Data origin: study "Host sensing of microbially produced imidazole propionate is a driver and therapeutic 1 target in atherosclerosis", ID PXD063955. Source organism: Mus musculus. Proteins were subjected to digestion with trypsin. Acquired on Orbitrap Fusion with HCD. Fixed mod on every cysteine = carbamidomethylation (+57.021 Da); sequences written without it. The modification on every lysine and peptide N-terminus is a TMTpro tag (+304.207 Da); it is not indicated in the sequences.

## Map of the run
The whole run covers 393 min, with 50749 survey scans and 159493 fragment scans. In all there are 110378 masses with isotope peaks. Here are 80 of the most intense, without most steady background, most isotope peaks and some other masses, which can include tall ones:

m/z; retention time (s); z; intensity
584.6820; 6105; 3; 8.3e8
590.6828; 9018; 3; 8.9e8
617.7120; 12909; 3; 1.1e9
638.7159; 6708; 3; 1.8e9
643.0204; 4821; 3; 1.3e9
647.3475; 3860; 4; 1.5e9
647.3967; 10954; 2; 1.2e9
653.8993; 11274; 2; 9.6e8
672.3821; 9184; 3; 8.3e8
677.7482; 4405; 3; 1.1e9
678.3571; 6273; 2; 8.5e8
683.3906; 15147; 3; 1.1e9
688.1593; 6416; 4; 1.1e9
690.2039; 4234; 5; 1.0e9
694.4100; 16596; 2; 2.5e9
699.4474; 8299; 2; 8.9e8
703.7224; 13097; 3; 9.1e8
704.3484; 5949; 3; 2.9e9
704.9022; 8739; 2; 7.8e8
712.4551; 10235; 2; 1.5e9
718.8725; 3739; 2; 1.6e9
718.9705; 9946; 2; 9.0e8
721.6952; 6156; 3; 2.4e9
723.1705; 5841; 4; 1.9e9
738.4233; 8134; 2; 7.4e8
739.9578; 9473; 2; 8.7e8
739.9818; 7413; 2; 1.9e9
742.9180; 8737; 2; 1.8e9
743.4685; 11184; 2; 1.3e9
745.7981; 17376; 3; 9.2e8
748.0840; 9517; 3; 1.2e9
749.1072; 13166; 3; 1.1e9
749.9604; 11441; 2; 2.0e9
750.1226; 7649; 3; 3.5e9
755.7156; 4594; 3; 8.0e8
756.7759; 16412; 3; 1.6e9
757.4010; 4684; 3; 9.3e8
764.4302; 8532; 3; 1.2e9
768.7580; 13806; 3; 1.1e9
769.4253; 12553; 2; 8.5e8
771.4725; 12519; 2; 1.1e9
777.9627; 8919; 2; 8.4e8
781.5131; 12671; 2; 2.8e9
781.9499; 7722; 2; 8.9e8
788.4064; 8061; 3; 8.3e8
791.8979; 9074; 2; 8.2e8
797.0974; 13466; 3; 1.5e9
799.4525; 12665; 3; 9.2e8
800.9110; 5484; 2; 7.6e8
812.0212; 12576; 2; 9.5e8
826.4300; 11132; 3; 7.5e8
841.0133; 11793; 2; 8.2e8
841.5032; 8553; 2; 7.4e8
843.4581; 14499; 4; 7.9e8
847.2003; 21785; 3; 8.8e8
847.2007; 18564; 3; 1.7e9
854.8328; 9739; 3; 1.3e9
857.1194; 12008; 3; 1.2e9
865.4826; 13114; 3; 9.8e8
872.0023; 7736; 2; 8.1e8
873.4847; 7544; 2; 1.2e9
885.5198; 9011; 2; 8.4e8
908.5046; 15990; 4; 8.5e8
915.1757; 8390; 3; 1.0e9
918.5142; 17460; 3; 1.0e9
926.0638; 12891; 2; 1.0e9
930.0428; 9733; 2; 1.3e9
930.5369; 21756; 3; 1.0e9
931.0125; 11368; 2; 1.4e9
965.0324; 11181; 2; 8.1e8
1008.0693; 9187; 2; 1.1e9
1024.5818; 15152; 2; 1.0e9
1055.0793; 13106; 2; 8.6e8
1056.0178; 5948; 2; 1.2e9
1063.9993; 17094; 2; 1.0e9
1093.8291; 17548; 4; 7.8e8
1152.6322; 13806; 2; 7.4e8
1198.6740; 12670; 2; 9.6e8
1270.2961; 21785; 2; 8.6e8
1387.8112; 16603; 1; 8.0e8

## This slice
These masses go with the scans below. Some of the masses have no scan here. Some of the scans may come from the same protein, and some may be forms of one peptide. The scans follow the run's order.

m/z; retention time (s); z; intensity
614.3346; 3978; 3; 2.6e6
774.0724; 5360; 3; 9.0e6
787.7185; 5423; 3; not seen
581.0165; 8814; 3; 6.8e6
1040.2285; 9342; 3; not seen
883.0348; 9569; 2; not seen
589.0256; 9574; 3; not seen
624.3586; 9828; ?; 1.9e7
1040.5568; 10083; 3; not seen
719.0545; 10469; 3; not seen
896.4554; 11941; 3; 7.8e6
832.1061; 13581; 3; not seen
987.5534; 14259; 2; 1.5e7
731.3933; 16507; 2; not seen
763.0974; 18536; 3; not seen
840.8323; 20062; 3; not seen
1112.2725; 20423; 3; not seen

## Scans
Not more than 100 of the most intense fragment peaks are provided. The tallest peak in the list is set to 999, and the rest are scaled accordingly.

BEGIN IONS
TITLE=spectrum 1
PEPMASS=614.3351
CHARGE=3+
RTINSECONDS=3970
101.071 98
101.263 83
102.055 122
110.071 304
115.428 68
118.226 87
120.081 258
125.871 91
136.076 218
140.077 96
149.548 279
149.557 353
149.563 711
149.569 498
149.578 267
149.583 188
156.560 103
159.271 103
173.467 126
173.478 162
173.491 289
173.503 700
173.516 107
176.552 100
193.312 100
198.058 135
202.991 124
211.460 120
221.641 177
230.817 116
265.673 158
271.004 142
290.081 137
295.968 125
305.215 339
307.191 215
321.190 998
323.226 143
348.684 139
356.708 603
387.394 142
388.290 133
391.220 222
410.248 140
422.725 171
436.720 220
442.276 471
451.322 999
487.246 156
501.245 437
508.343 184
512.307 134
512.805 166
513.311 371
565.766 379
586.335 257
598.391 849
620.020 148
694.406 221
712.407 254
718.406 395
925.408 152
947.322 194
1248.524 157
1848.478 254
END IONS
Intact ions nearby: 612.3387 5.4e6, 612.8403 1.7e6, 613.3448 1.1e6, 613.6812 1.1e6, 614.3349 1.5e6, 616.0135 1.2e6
Putative peptide: HAQACEELFK
Chance of being right: 0.99
Other candidates: none close
Source protein: Dual E2 ubiquitin-conjugating enzyme/E3 ubiquitin-protein ligase BIRC6 (Birc6, O88738)
Explained peaks: 101.071 imm. Q | 102.055 imm. E | 110.071 imm. H | 120.081 imm. F | 221.641 b1^2+ | 305.215 intact tag | 321.190 b3^2+ | 356.708 b4^2+ | 436.720 b5^2+ | 442.276 b1 | 451.322 y1 | 501.245 b6^2+ | 513.311 b2 | 565.766 b7^2+ | 598.391 y2 | 712.407 b4

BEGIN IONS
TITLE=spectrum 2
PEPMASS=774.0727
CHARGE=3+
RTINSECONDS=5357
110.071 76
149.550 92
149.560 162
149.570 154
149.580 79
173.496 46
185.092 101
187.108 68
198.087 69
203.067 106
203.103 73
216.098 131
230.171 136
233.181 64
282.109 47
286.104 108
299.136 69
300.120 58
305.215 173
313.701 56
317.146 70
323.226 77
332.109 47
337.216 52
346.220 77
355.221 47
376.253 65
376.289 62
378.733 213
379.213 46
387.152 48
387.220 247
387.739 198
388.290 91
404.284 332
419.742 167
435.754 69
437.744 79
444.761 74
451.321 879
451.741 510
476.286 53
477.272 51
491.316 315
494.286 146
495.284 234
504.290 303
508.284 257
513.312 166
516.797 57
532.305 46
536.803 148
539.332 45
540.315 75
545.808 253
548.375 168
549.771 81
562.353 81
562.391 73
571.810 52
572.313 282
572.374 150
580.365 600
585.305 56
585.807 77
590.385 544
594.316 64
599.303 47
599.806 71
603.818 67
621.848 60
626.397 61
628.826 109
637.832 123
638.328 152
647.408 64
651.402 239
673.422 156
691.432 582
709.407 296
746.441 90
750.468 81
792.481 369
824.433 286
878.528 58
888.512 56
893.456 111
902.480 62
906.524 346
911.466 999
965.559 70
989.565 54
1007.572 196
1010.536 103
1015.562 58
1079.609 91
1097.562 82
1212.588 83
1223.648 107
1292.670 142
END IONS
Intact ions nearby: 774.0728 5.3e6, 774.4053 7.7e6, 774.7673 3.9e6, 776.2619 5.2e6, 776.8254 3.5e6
Putative peptide: VSVTTNTTDSVSDEEK
Chance of being right: 0.99
Other candidates: none close
Source protein: Dual E2 ubiquitin-conjugating enzyme/E3 ubiquitin-protein ligase BIRC6 (Birc6, O88738)
Explained peaks: 185.092 TT-H2O internal | 187.108 SV internal | 198.087 TN-H2O internal | 203.067 DS internal | 203.103 TT internal | 216.098 TN internal | 299.136 TTN-H2O internal | 305.215 intact tag | 317.146 TTN internal | 332.109 SDE internal | 376.289 a1 | 404.284 b1 | 451.321 y1 | 491.316 b2 | 562.353 y2-H2O | 562.391 a3 | 572.374 b3-H2O | 580.365 y2 | 590.385 b3 | 673.422 b4-H2O | 691.432 b4 | 709.407 y3 | 792.481 b5 | 824.433 y4 | 878.528 a6 | 888.512 b6-H2O | 893.456 y5-H2O | 906.524 b6 | 911.466 y5 | 989.565 b7-H2O | 1007.572 b7 | 1010.536 y6 | 1097.562 y7 | 1212.588 y8 | 1223.648 b9 | 1292.670 b10-H2O
Apparently also in the isolation window: AHLM(ox)EIQVNGGTVAEK/3 at m/z 774.43, with 513.312 b2 | 626.397 b3 | 651.402 y3 | 750.468 y4 | 902.480 b5 | 965.559 y7 | 1015.562 b6 | 1079.609 y8

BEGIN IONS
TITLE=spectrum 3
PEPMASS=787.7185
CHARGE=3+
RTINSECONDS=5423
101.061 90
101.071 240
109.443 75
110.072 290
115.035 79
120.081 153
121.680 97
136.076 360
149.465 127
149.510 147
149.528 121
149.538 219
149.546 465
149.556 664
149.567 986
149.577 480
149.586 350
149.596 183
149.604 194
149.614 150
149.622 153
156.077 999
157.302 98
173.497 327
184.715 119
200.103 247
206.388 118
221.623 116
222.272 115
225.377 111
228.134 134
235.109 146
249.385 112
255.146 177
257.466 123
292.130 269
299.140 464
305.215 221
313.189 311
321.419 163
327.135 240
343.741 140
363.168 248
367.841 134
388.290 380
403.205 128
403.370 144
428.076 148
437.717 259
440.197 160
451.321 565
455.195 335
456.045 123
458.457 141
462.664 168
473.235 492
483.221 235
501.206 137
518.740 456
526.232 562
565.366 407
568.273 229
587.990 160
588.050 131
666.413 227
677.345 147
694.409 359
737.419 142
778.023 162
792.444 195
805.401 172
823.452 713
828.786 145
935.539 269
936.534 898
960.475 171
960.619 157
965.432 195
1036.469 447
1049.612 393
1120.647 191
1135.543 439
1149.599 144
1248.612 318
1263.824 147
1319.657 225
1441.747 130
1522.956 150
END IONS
Putative peptide: unassigned

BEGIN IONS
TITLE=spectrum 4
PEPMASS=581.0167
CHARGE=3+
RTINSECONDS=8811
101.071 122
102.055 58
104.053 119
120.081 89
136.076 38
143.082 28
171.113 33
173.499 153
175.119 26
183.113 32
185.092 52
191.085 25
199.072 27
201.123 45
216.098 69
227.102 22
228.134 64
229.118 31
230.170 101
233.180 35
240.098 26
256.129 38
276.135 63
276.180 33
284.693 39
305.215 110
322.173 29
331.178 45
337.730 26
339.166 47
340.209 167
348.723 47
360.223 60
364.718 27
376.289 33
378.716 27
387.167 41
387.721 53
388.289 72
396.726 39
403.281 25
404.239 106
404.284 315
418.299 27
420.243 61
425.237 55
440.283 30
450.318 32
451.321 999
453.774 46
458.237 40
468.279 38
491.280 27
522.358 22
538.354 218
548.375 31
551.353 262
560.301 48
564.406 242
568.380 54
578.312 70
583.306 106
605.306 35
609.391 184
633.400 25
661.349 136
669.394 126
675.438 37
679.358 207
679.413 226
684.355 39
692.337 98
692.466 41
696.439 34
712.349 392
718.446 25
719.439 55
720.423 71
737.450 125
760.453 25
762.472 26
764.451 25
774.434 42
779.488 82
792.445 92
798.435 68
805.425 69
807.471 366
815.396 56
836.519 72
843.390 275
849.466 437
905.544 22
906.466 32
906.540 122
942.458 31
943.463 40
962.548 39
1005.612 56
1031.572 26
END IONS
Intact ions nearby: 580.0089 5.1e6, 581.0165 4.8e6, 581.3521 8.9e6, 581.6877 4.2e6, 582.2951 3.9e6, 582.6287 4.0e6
Putative peptide: DASTLGLSQIK
Chance of being right: 0.99
Other candidates: none close
Source protein: Dual E2 ubiquitin-conjugating enzyme/E3 ubiquitin-protein ligase BIRC6 (Birc6, O88738)
Explained peaks: 101.071 imm. Q | 305.215 intact tag | 420.243 b1 | 451.321 y1 | 491.280 b2 | 560.301 b3-H2O | 564.406 y2 | 578.312 b3 | 661.349 b4-H2O | 675.438 y3-NH3 | 679.358 b4 | 692.466 y3 | 762.472 y4-NH3 | 764.451 a5 | 774.434 b5-H2O | 792.445 b5 | 849.466 b6 | 962.548 b7 | 1031.572 b8-H2O
Apparently also in the isolation window: VFQQVVQASK/3 at m/z 581.35, with 538.354 y2 | 551.353 b2 | 609.391 y3 | 679.413 b3 | 737.450 y4 | 807.471 b4 | 836.519 y5 | 906.540 b5 | 1005.612 b6

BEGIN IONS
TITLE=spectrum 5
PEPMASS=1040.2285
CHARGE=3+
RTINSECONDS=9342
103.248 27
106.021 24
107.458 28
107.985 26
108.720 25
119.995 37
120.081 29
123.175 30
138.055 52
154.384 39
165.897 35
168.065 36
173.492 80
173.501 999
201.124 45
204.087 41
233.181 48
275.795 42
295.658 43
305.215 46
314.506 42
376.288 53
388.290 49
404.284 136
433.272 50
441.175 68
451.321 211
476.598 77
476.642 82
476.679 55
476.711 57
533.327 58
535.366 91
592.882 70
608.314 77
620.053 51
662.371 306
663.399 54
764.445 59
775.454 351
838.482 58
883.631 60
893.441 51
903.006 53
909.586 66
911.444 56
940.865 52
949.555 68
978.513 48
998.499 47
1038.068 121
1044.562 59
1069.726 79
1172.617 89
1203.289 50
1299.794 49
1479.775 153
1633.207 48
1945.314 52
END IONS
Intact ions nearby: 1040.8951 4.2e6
Putative peptide: VEELPGDNGVEFTQDDSVKK
Chance of being right: 0.99
Other candidates: none close
Source protein: F-box only protein 2 (Fbxo2, Q80UW2)
Explained peaks: 120.081 imm. F | 305.215 intact tag | 376.288 a1 | 404.284 b1 | 441.175 PGDNG internal | 451.321 y1 | 533.327 b2 | 535.366 y4^2+ | 592.882 y5^2+ | 662.371 b3 | 775.454 b4 | 838.482 y9^2+ | 883.631 y2 | 903.006 y10^2+ | 1038.068 y13^2+ | 1044.562 b7 | 1069.726 y4 | 1172.617 y16^2+ | 1299.794 y6

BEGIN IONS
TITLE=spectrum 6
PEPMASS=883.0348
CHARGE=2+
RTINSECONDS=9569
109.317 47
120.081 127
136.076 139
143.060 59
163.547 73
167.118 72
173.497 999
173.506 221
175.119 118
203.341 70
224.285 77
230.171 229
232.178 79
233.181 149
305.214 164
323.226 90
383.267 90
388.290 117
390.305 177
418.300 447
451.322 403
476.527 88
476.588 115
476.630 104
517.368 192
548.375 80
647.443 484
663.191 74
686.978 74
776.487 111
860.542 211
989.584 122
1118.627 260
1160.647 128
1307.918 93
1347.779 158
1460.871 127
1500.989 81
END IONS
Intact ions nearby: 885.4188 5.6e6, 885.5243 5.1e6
Putative peptide: IVTLEEEPVK
Chance of being right: 0.99
Other candidates: none close
Source protein: Dual E2 ubiquitin-conjugating enzyme/E3 ubiquitin-protein ligase BIRC6 (Birc6, O88738)
Explained peaks: 305.214 intact tag | 390.305 a1 | 418.300 b1 | 451.322 y1 | 517.368 b2 | 647.443 y3 | 776.487 y4 | 860.542 b5 | 989.584 b6 | 1118.627 b7 | 1347.779 y9

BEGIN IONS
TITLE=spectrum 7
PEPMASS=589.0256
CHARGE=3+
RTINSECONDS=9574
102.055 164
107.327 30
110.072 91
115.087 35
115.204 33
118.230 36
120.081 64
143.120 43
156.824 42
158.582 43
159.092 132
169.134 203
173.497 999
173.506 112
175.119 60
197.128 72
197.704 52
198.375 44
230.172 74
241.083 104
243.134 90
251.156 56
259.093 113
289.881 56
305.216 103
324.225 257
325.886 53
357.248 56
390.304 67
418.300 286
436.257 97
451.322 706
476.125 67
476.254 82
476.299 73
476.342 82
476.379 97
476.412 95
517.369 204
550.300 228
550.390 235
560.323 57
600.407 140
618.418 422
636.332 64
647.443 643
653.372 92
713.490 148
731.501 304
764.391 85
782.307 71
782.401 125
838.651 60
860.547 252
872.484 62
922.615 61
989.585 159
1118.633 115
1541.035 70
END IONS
Same neutral mass as scan 6, at another charge and at about the same time. The peaks in common include that scan's b1, b2, b5, b6, b7, y1 and y3.
Putative peptide: IVTLEEEPVK
Chance of being right: 0.99
Other candidates: none close
Source protein: Dual E2 ubiquitin-conjugating enzyme/E3 ubiquitin-protein ligase BIRC6 (Birc6, O88738)
Explained peaks: 102.055 imm. E | 169.134 PV-CO internal | 197.128 PV internal | 241.083 EE-H2O internal | 243.134 LE internal | 259.093 EE internal | 305.216 intact tag | 324.225 y3^2+ | 390.304 a1 | 418.300 b1 | 451.322 y1 | 517.369 b2 | 550.390 y2 | 600.407 b3-H2O | 618.418 b3 | 647.443 y3 | 713.490 b4-H2O | 731.501 b4 | 860.547 b5 | 989.585 b6 | 1118.633 b7

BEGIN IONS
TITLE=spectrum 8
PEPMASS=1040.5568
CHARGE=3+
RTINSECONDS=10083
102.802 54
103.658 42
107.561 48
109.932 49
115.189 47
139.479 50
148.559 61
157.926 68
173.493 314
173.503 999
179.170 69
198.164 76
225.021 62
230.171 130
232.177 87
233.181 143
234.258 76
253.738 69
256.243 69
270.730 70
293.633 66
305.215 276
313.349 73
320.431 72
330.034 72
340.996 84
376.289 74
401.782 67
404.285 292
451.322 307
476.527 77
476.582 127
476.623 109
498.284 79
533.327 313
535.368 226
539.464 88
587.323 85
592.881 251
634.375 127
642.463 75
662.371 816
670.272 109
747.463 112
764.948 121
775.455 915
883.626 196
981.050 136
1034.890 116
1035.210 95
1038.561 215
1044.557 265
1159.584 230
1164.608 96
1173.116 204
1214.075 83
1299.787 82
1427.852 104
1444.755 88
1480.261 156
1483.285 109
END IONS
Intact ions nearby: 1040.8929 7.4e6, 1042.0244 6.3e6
Compared with scan 5, the neutral mass is about 0.98 Da heavier. Shared peaks include scan 5's b3, b4, b7, y1, y2, y4^2+, y5^2+ and y6. Moved by the same mass, divided by the ion's charge: that scan's y13^2+ to 1038.561, y16^2+ to 1173.116.
Putative peptide: VEELPGDN(deam)GVEFTQDDSVKK
Chance of being right: 0.99
Other candidates: none close
Source protein: F-box only protein 2 (Fbxo2, Q80UW2)
Explained peaks: 305.215 intact tag | 376.289 a1 | 404.285 b1 | 451.322 y1 | 533.327 b2 | 535.368 y4^2+ | 592.881 y5^2+ | 634.375 a3 | 662.371 b3 | 747.463 a4 | 764.948 y8^2+ | 775.455 b4 | 883.626 y2 | 981.050 y12^2+ | 1034.890 prec-NH3^3+ | 1038.561 y13^2+ | 1044.557 b7 | 1159.584 b8 | 1164.608 y16-NH3^2+ | 1173.116 y16^2+ | 1299.787 y6 | 1427.852 y7

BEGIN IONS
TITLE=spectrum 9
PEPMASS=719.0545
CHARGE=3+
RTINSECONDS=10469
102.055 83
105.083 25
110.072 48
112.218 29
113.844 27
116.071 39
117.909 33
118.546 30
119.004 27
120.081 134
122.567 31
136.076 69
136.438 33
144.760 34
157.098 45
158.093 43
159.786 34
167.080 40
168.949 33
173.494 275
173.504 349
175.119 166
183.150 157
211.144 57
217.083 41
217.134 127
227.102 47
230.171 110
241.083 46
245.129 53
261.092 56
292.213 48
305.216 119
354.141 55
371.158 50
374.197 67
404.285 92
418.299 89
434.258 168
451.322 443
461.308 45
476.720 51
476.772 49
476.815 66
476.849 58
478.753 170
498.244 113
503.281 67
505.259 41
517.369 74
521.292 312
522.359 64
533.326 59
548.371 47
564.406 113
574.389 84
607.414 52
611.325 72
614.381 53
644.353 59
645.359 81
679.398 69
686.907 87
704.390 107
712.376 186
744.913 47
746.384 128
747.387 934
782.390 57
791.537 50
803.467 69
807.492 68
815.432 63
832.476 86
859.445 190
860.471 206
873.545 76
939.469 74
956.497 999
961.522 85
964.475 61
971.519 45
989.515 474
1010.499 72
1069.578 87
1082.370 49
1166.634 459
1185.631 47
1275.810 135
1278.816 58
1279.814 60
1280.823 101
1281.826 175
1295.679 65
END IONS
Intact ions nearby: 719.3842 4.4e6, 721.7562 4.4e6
Putative peptide: ESPEIEPLPFTLAHDR
Chance of being right: 0.90
Other candidates: none close
Source protein: Dual E2 ubiquitin-conjugating enzyme/E3 ubiquitin-protein ligase BIRC6 (Birc6, O88738)
Explained peaks: 102.055 imm. E | 110.072 imm. H | 120.081 imm. F | 158.093 y1-NH3 | 175.119 y1 | 183.150 PL-CO internal | 211.144 PL internal | 217.134 PF-CO internal | 227.102 PE internal | 245.129 PF internal | 305.216 intact tag | 434.258 b1 | 478.753 y8^2+ | 498.244 y4 | 503.281 b2-H2O | 521.292 b2 | 611.325 y5 | 712.376 y6 | 747.387 b4 | 832.476 a5 | 859.445 y7 | 860.471 b5 | 939.469 y8-NH3 | 956.497 y8 | 961.522 a6 | 989.515 b6 | 1069.578 y9 | 1166.634 y10 | 1295.679 y11

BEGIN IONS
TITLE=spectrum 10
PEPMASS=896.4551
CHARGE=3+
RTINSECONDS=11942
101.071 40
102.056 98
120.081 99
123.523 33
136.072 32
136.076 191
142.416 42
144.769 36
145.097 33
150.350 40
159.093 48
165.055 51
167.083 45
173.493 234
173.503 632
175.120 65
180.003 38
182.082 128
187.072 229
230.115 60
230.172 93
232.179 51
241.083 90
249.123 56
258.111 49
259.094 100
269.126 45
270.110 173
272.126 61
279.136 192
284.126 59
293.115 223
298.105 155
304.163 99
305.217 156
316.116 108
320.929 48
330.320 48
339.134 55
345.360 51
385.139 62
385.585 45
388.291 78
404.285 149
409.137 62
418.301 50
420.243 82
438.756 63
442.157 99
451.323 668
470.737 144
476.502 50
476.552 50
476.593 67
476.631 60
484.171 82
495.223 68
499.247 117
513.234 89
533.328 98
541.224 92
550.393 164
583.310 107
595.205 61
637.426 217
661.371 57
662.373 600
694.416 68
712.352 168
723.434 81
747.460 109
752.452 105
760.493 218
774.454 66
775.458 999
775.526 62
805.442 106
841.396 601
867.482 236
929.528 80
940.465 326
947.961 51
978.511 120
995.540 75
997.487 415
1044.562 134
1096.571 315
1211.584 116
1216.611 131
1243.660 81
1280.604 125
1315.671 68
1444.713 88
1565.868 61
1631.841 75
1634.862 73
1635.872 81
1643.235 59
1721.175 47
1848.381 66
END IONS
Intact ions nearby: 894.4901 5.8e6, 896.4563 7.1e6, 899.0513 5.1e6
Compared with scan 8, this peptide measures about 432.31 Da lighter. Shared peaks include that scan's b1, b2, b3, b4, b7 and y1. Shifted by that mass: that scan's y6 to 867.482 (y5 here), y7 to 995.540 (y6 here).
Putative peptide: VEELPGDN(deam)GVEFTQDDSVK
Chance of being right: 0.95
Other candidates: none close
Source protein: F-box only protein 2 (Fbxo2, Q80UW2)
Explained peaks: 101.071 imm. Q | 102.056 imm. E | 120.081 imm. F | 270.110 PGD internal | 272.126 N(deam)GV internal | 305.217 intact tag | 385.139 PGDN(deam) internal | 404.285 b1 | 442.157 PGDN(deam)G internal | 451.323 y1 | 533.328 b2 | 550.393 y2 | 637.426 y3 | 662.373 b3 | 747.460 a4 | 752.452 y4 | 775.458 b4 | 867.482 y5 | 929.528 b6 | 947.961 y15-H2O^2+ | 978.511 y6-NH3 | 995.540 y6 | 1044.562 b7 | 1216.611 b9 | 1243.660 y8 | 1315.671 b10 | 1444.713 b11

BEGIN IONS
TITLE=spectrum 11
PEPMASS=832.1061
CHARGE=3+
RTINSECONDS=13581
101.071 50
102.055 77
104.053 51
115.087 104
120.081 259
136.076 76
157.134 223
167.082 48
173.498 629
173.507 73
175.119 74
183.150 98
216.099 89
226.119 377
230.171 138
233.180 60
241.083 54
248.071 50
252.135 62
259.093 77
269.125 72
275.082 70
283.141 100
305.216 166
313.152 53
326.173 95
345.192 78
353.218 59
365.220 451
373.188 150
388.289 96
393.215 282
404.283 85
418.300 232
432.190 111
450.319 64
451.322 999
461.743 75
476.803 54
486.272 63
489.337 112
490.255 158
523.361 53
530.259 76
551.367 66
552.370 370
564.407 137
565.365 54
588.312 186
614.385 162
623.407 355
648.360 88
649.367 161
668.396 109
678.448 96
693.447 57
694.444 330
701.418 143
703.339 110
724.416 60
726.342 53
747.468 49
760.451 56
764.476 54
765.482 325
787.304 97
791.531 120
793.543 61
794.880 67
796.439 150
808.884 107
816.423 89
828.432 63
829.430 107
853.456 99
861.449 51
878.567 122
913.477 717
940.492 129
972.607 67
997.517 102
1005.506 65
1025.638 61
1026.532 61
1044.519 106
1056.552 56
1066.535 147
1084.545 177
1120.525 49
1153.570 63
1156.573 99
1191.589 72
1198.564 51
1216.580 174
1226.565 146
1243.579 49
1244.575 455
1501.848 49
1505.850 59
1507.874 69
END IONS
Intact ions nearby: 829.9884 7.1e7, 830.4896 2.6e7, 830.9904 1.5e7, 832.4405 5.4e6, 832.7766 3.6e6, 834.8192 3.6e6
Putative peptide: IACFGSGSCPQFLAAATK
Chance of being right: 0.99
Other candidates: none close
Source protein: Dual E2 ubiquitin-conjugating enzyme/E3 ubiquitin-protein ligase BIRC6 (Birc6, O88738)
Explained peaks: 101.071 imm. Q | 120.081 imm. F | 305.216 intact tag | 373.188 PQF internal | 418.300 b1 | 451.322 y1 | 486.272 PQFL internal | 489.337 b2 | 552.370 y2 | 623.407 y3 | 649.367 b3 | 694.444 y4 | 747.468 y5-H2O | 765.482 y5 | 796.439 b4 | 853.456 b5 | 878.567 y6 | 940.492 b6 | 997.517 b7 | 1025.638 y7 | 1056.552 a8 | 1066.535 b8-H2O | 1084.545 b8 | 1216.580 a9 | 1226.565 b9-H2O | 1244.575 b9

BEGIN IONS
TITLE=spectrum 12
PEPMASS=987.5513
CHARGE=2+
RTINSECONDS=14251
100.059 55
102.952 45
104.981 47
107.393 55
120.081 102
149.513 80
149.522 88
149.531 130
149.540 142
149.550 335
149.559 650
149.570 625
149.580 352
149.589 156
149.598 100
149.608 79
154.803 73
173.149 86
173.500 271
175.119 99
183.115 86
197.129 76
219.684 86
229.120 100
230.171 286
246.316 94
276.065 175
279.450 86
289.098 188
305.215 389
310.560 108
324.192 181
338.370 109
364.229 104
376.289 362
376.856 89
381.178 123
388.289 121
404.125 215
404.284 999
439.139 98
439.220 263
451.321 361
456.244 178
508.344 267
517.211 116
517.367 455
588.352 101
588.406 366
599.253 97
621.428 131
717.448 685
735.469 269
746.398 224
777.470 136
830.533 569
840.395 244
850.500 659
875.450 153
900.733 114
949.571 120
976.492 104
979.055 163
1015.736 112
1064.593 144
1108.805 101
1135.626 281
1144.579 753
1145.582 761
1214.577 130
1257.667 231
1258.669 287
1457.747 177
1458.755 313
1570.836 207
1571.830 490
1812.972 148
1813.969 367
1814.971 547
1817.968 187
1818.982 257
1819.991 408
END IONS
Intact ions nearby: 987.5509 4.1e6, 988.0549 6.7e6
Putative peptide: VLAELPATELVQACR
Chance of being right: 0.99
Other candidates: none close
Source protein: F-box only protein 2 (Fbxo2, Q80UW2)
Explained peaks: 175.119 y1 | 305.215 intact tag | 376.289 a1 | 404.284 b1 | 517.367 b2 | 588.406 b3 | 717.448 b4 | 746.398 y6 | 830.533 b5 | 875.450 y7 | 976.492 y8 | 1144.579 y10 | 1145.582 y10 iso1 | 1257.667 y11 | 1258.669 y11 iso1 | 1457.747 y13 | 1458.755 y13 iso1 | 1570.836 y14

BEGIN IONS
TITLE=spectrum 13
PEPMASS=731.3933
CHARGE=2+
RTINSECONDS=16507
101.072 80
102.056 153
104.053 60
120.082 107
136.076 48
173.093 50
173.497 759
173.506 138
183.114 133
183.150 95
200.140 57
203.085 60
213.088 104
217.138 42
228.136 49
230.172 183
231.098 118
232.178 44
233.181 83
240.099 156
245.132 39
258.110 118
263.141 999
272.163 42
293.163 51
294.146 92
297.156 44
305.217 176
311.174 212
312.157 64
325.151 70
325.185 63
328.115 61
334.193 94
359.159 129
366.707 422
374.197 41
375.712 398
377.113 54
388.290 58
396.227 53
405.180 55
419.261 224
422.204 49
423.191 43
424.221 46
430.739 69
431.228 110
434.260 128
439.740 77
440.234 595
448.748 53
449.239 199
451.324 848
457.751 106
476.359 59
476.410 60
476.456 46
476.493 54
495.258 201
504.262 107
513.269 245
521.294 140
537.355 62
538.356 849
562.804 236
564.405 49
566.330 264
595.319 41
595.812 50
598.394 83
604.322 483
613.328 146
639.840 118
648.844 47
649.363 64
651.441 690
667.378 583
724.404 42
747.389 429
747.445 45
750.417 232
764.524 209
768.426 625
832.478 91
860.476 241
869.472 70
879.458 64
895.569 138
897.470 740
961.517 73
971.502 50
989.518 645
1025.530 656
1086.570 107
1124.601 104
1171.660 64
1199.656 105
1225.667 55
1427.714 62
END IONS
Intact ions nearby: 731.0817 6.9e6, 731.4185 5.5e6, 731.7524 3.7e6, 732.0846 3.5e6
Compared with scan 9, this peptide measures about 693.37 Da lighter. Shared peaks include scan 9's b1, b2, b4, b5 and b6.
Putative peptide: ESPEIEPLPF
Chance of being right: 0.99
Other candidates: none close
Source protein: Dual E2 ubiquitin-conjugating enzyme/E3 ubiquitin-protein ligase BIRC6 (Birc6, O88738)
Explained peaks: 102.056 imm. E | 120.082 imm. F | 245.132 y2-H2O | 263.141 y2 | 305.217 intact tag | 434.260 b1 | 521.294 b2 | 747.389 b4 | 832.478 a5 | 860.476 b5 | 961.517 a6 | 971.502 b6-H2O | 989.518 b6 | 1086.570 b7 | 1171.660 a8 | 1199.656 b8

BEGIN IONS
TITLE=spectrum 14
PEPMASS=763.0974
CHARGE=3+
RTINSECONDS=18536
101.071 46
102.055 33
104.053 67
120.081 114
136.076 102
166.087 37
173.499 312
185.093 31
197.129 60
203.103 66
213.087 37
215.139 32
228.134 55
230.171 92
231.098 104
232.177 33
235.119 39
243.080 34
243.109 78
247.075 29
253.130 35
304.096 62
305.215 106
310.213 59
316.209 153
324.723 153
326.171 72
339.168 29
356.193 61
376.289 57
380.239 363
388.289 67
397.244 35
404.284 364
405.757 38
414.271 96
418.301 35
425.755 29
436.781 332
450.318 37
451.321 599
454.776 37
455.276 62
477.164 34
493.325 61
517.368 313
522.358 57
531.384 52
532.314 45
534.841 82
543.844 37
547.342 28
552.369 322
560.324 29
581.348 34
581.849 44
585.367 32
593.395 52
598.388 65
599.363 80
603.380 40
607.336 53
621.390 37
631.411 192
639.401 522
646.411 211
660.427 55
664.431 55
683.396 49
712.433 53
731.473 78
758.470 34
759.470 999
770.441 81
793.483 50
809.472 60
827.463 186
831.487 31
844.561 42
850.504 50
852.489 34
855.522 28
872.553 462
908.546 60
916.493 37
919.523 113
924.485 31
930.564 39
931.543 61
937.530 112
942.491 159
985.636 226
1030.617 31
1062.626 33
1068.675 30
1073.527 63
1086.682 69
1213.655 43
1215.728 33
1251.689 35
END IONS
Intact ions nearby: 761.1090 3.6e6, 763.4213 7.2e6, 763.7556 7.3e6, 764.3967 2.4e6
Putative peptide: LLDYVATVEDEAAAAK
Chance of being right: 0.90
Other candidates: none close
Source protein: Dual E2 ubiquitin-conjugating enzyme/E3 ubiquitin-protein ligase BIRC6 (Birc6, O88738)
Explained peaks: 102.055 imm. E | 136.076 imm. Y | 305.215 intact tag | 418.301 b1 | 451.321 y1 | 522.358 y2 | 531.384 b2 | 593.395 y3 | 646.411 b3 | 664.431 y4 | 809.472 b4 | 908.546 b5 | 1062.626 b7-H2O
Apparently also in the isolation window: VINQILTEMDGMSTK/3 at m/z 763.42, with 517.368 b2 | 552.369 y2 | 631.411 b3 | 639.401 y3 | 759.470 b4 | 770.441 y4 | 827.463 y5 | 872.553 b5 | 942.491 y6 | 985.636 b6 | 1073.527 y7 | 1086.682 b7 | 1215.728 b8

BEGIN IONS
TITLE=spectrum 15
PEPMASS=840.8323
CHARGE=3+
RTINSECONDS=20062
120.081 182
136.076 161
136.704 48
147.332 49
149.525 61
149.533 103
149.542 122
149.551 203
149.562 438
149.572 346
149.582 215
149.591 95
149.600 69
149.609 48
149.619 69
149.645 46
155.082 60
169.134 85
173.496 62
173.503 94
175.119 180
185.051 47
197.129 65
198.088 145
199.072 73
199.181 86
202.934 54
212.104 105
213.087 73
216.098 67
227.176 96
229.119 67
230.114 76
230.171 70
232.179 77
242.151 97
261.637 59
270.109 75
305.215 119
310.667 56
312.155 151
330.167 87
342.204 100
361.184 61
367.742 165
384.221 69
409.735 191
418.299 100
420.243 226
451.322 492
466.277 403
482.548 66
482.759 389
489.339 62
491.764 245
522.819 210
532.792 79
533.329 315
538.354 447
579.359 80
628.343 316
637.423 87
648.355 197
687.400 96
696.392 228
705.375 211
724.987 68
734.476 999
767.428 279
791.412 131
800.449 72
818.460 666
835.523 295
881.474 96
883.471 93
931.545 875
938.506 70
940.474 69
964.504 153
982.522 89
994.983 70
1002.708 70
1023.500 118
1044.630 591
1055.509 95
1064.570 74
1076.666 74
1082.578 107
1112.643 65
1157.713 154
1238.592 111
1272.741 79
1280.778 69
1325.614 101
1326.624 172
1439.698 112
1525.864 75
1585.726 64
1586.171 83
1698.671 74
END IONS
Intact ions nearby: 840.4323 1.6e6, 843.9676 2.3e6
Putative peptide: DLN(deam)GILLLDTALQTPVSK
Chance of being right: 0.99
Other candidates: none close
Source protein: Dual E2 ubiquitin-conjugating enzyme/E3 ubiquitin-protein ligase BIRC6 (Birc6, O88738)
Explained peaks: 305.215 intact tag | 312.155 LDT-H2O internal | 330.167 LDT internal | 342.204 LLD internal | 367.742 y4^2+ | 420.243 b1 | 451.322 y1 | 533.329 b2 | 538.354 y2 | 637.423 y3 | 648.355 b3 | 705.375 b4 | 734.476 y4 | 800.449 b5-H2O | 818.460 b5 | 835.523 y5 | 931.545 b6 | 1044.630 b7 | 1076.666 y7 | 1157.713 b8 | 1272.741 b9

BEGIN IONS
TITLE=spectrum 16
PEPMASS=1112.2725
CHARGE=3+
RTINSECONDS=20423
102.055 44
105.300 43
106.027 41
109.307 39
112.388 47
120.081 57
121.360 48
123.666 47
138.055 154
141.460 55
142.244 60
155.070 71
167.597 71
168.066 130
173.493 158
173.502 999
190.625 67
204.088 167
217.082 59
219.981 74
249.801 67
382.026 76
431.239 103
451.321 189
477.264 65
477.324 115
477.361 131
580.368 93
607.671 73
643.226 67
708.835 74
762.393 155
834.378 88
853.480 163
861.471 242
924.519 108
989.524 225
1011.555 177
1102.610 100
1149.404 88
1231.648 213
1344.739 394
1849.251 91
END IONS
Putative peptide: QDDVVQLELPVTEAQQLLSACIEK
Chance of being right: 0.90
Other candidates: none close
Source protein: Dual E2 ubiquitin-conjugating enzyme/E3 ubiquitin-protein ligase BIRC6 (Birc6, O88738)
Explained peaks: 102.055 imm. E | 451.321 y1 | 580.368 y2 | 762.393 b4 | 853.480 y4 | 861.471 b5 | 924.519 y5 | 989.524 b6 | 1011.555 y6 | 1102.610 b7 | 1231.648 b8 | 1344.739 b9

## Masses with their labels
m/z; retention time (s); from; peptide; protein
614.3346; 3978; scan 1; HAQACEELFK; Birc6
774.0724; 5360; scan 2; VSVTTNTTDSVSDEEK; Birc6
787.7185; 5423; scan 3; no label; -
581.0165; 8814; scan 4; DASTLGLSQIK; Birc6
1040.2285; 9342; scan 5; VEELPGDNGVEFTQDDSVKK; Fbxo2
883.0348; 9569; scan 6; IVTLEEEPVK; Birc6
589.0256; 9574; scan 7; IVTLEEEPVK; Birc6
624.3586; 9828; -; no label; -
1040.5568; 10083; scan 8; VEELPGDN(deam)GVEFTQDDSVKK; Fbxo2
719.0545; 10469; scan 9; ESPEIEPLPFTLAHDR; Birc6
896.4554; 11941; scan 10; VEELPGDN(deam)GVEFTQDDSVK; Fbxo2
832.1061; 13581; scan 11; IACFGSGSCPQFLAAATK; Birc6
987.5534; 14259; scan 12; VLAELPATELVQACR; Fbxo2
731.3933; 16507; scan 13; ESPEIEPLPF; Birc6
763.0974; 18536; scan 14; LLDYVATVEDEAAAAK; Birc6
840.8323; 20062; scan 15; DLN(deam)GILLLDTALQTPVSK; Birc6
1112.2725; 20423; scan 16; QDDVVQLELPVTEAQQLLSACIEK; Birc6

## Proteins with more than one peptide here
- Scans 1, 2, 4, 6, 7, 9, 11, 13, 14, 15 and 16: 10 peptides of Dual E2 ubiquitin-conjugating enzyme/E3 ubiquitin-protein ligase BIRC6 (Birc6, O88738). These scans cover residues 142-183, 391-408, 840-849, 2069-2078, 2192-2207, 2335-2350, 2967-2982 and 3310-3320 of its 4882 residues.
- Scans 5, 8, 10 and 12: 3 peptides of F-box only protein 2 (Fbxo2, Q80UW2). These scans cover residues 62-76 and 152-171 of its 297 residues.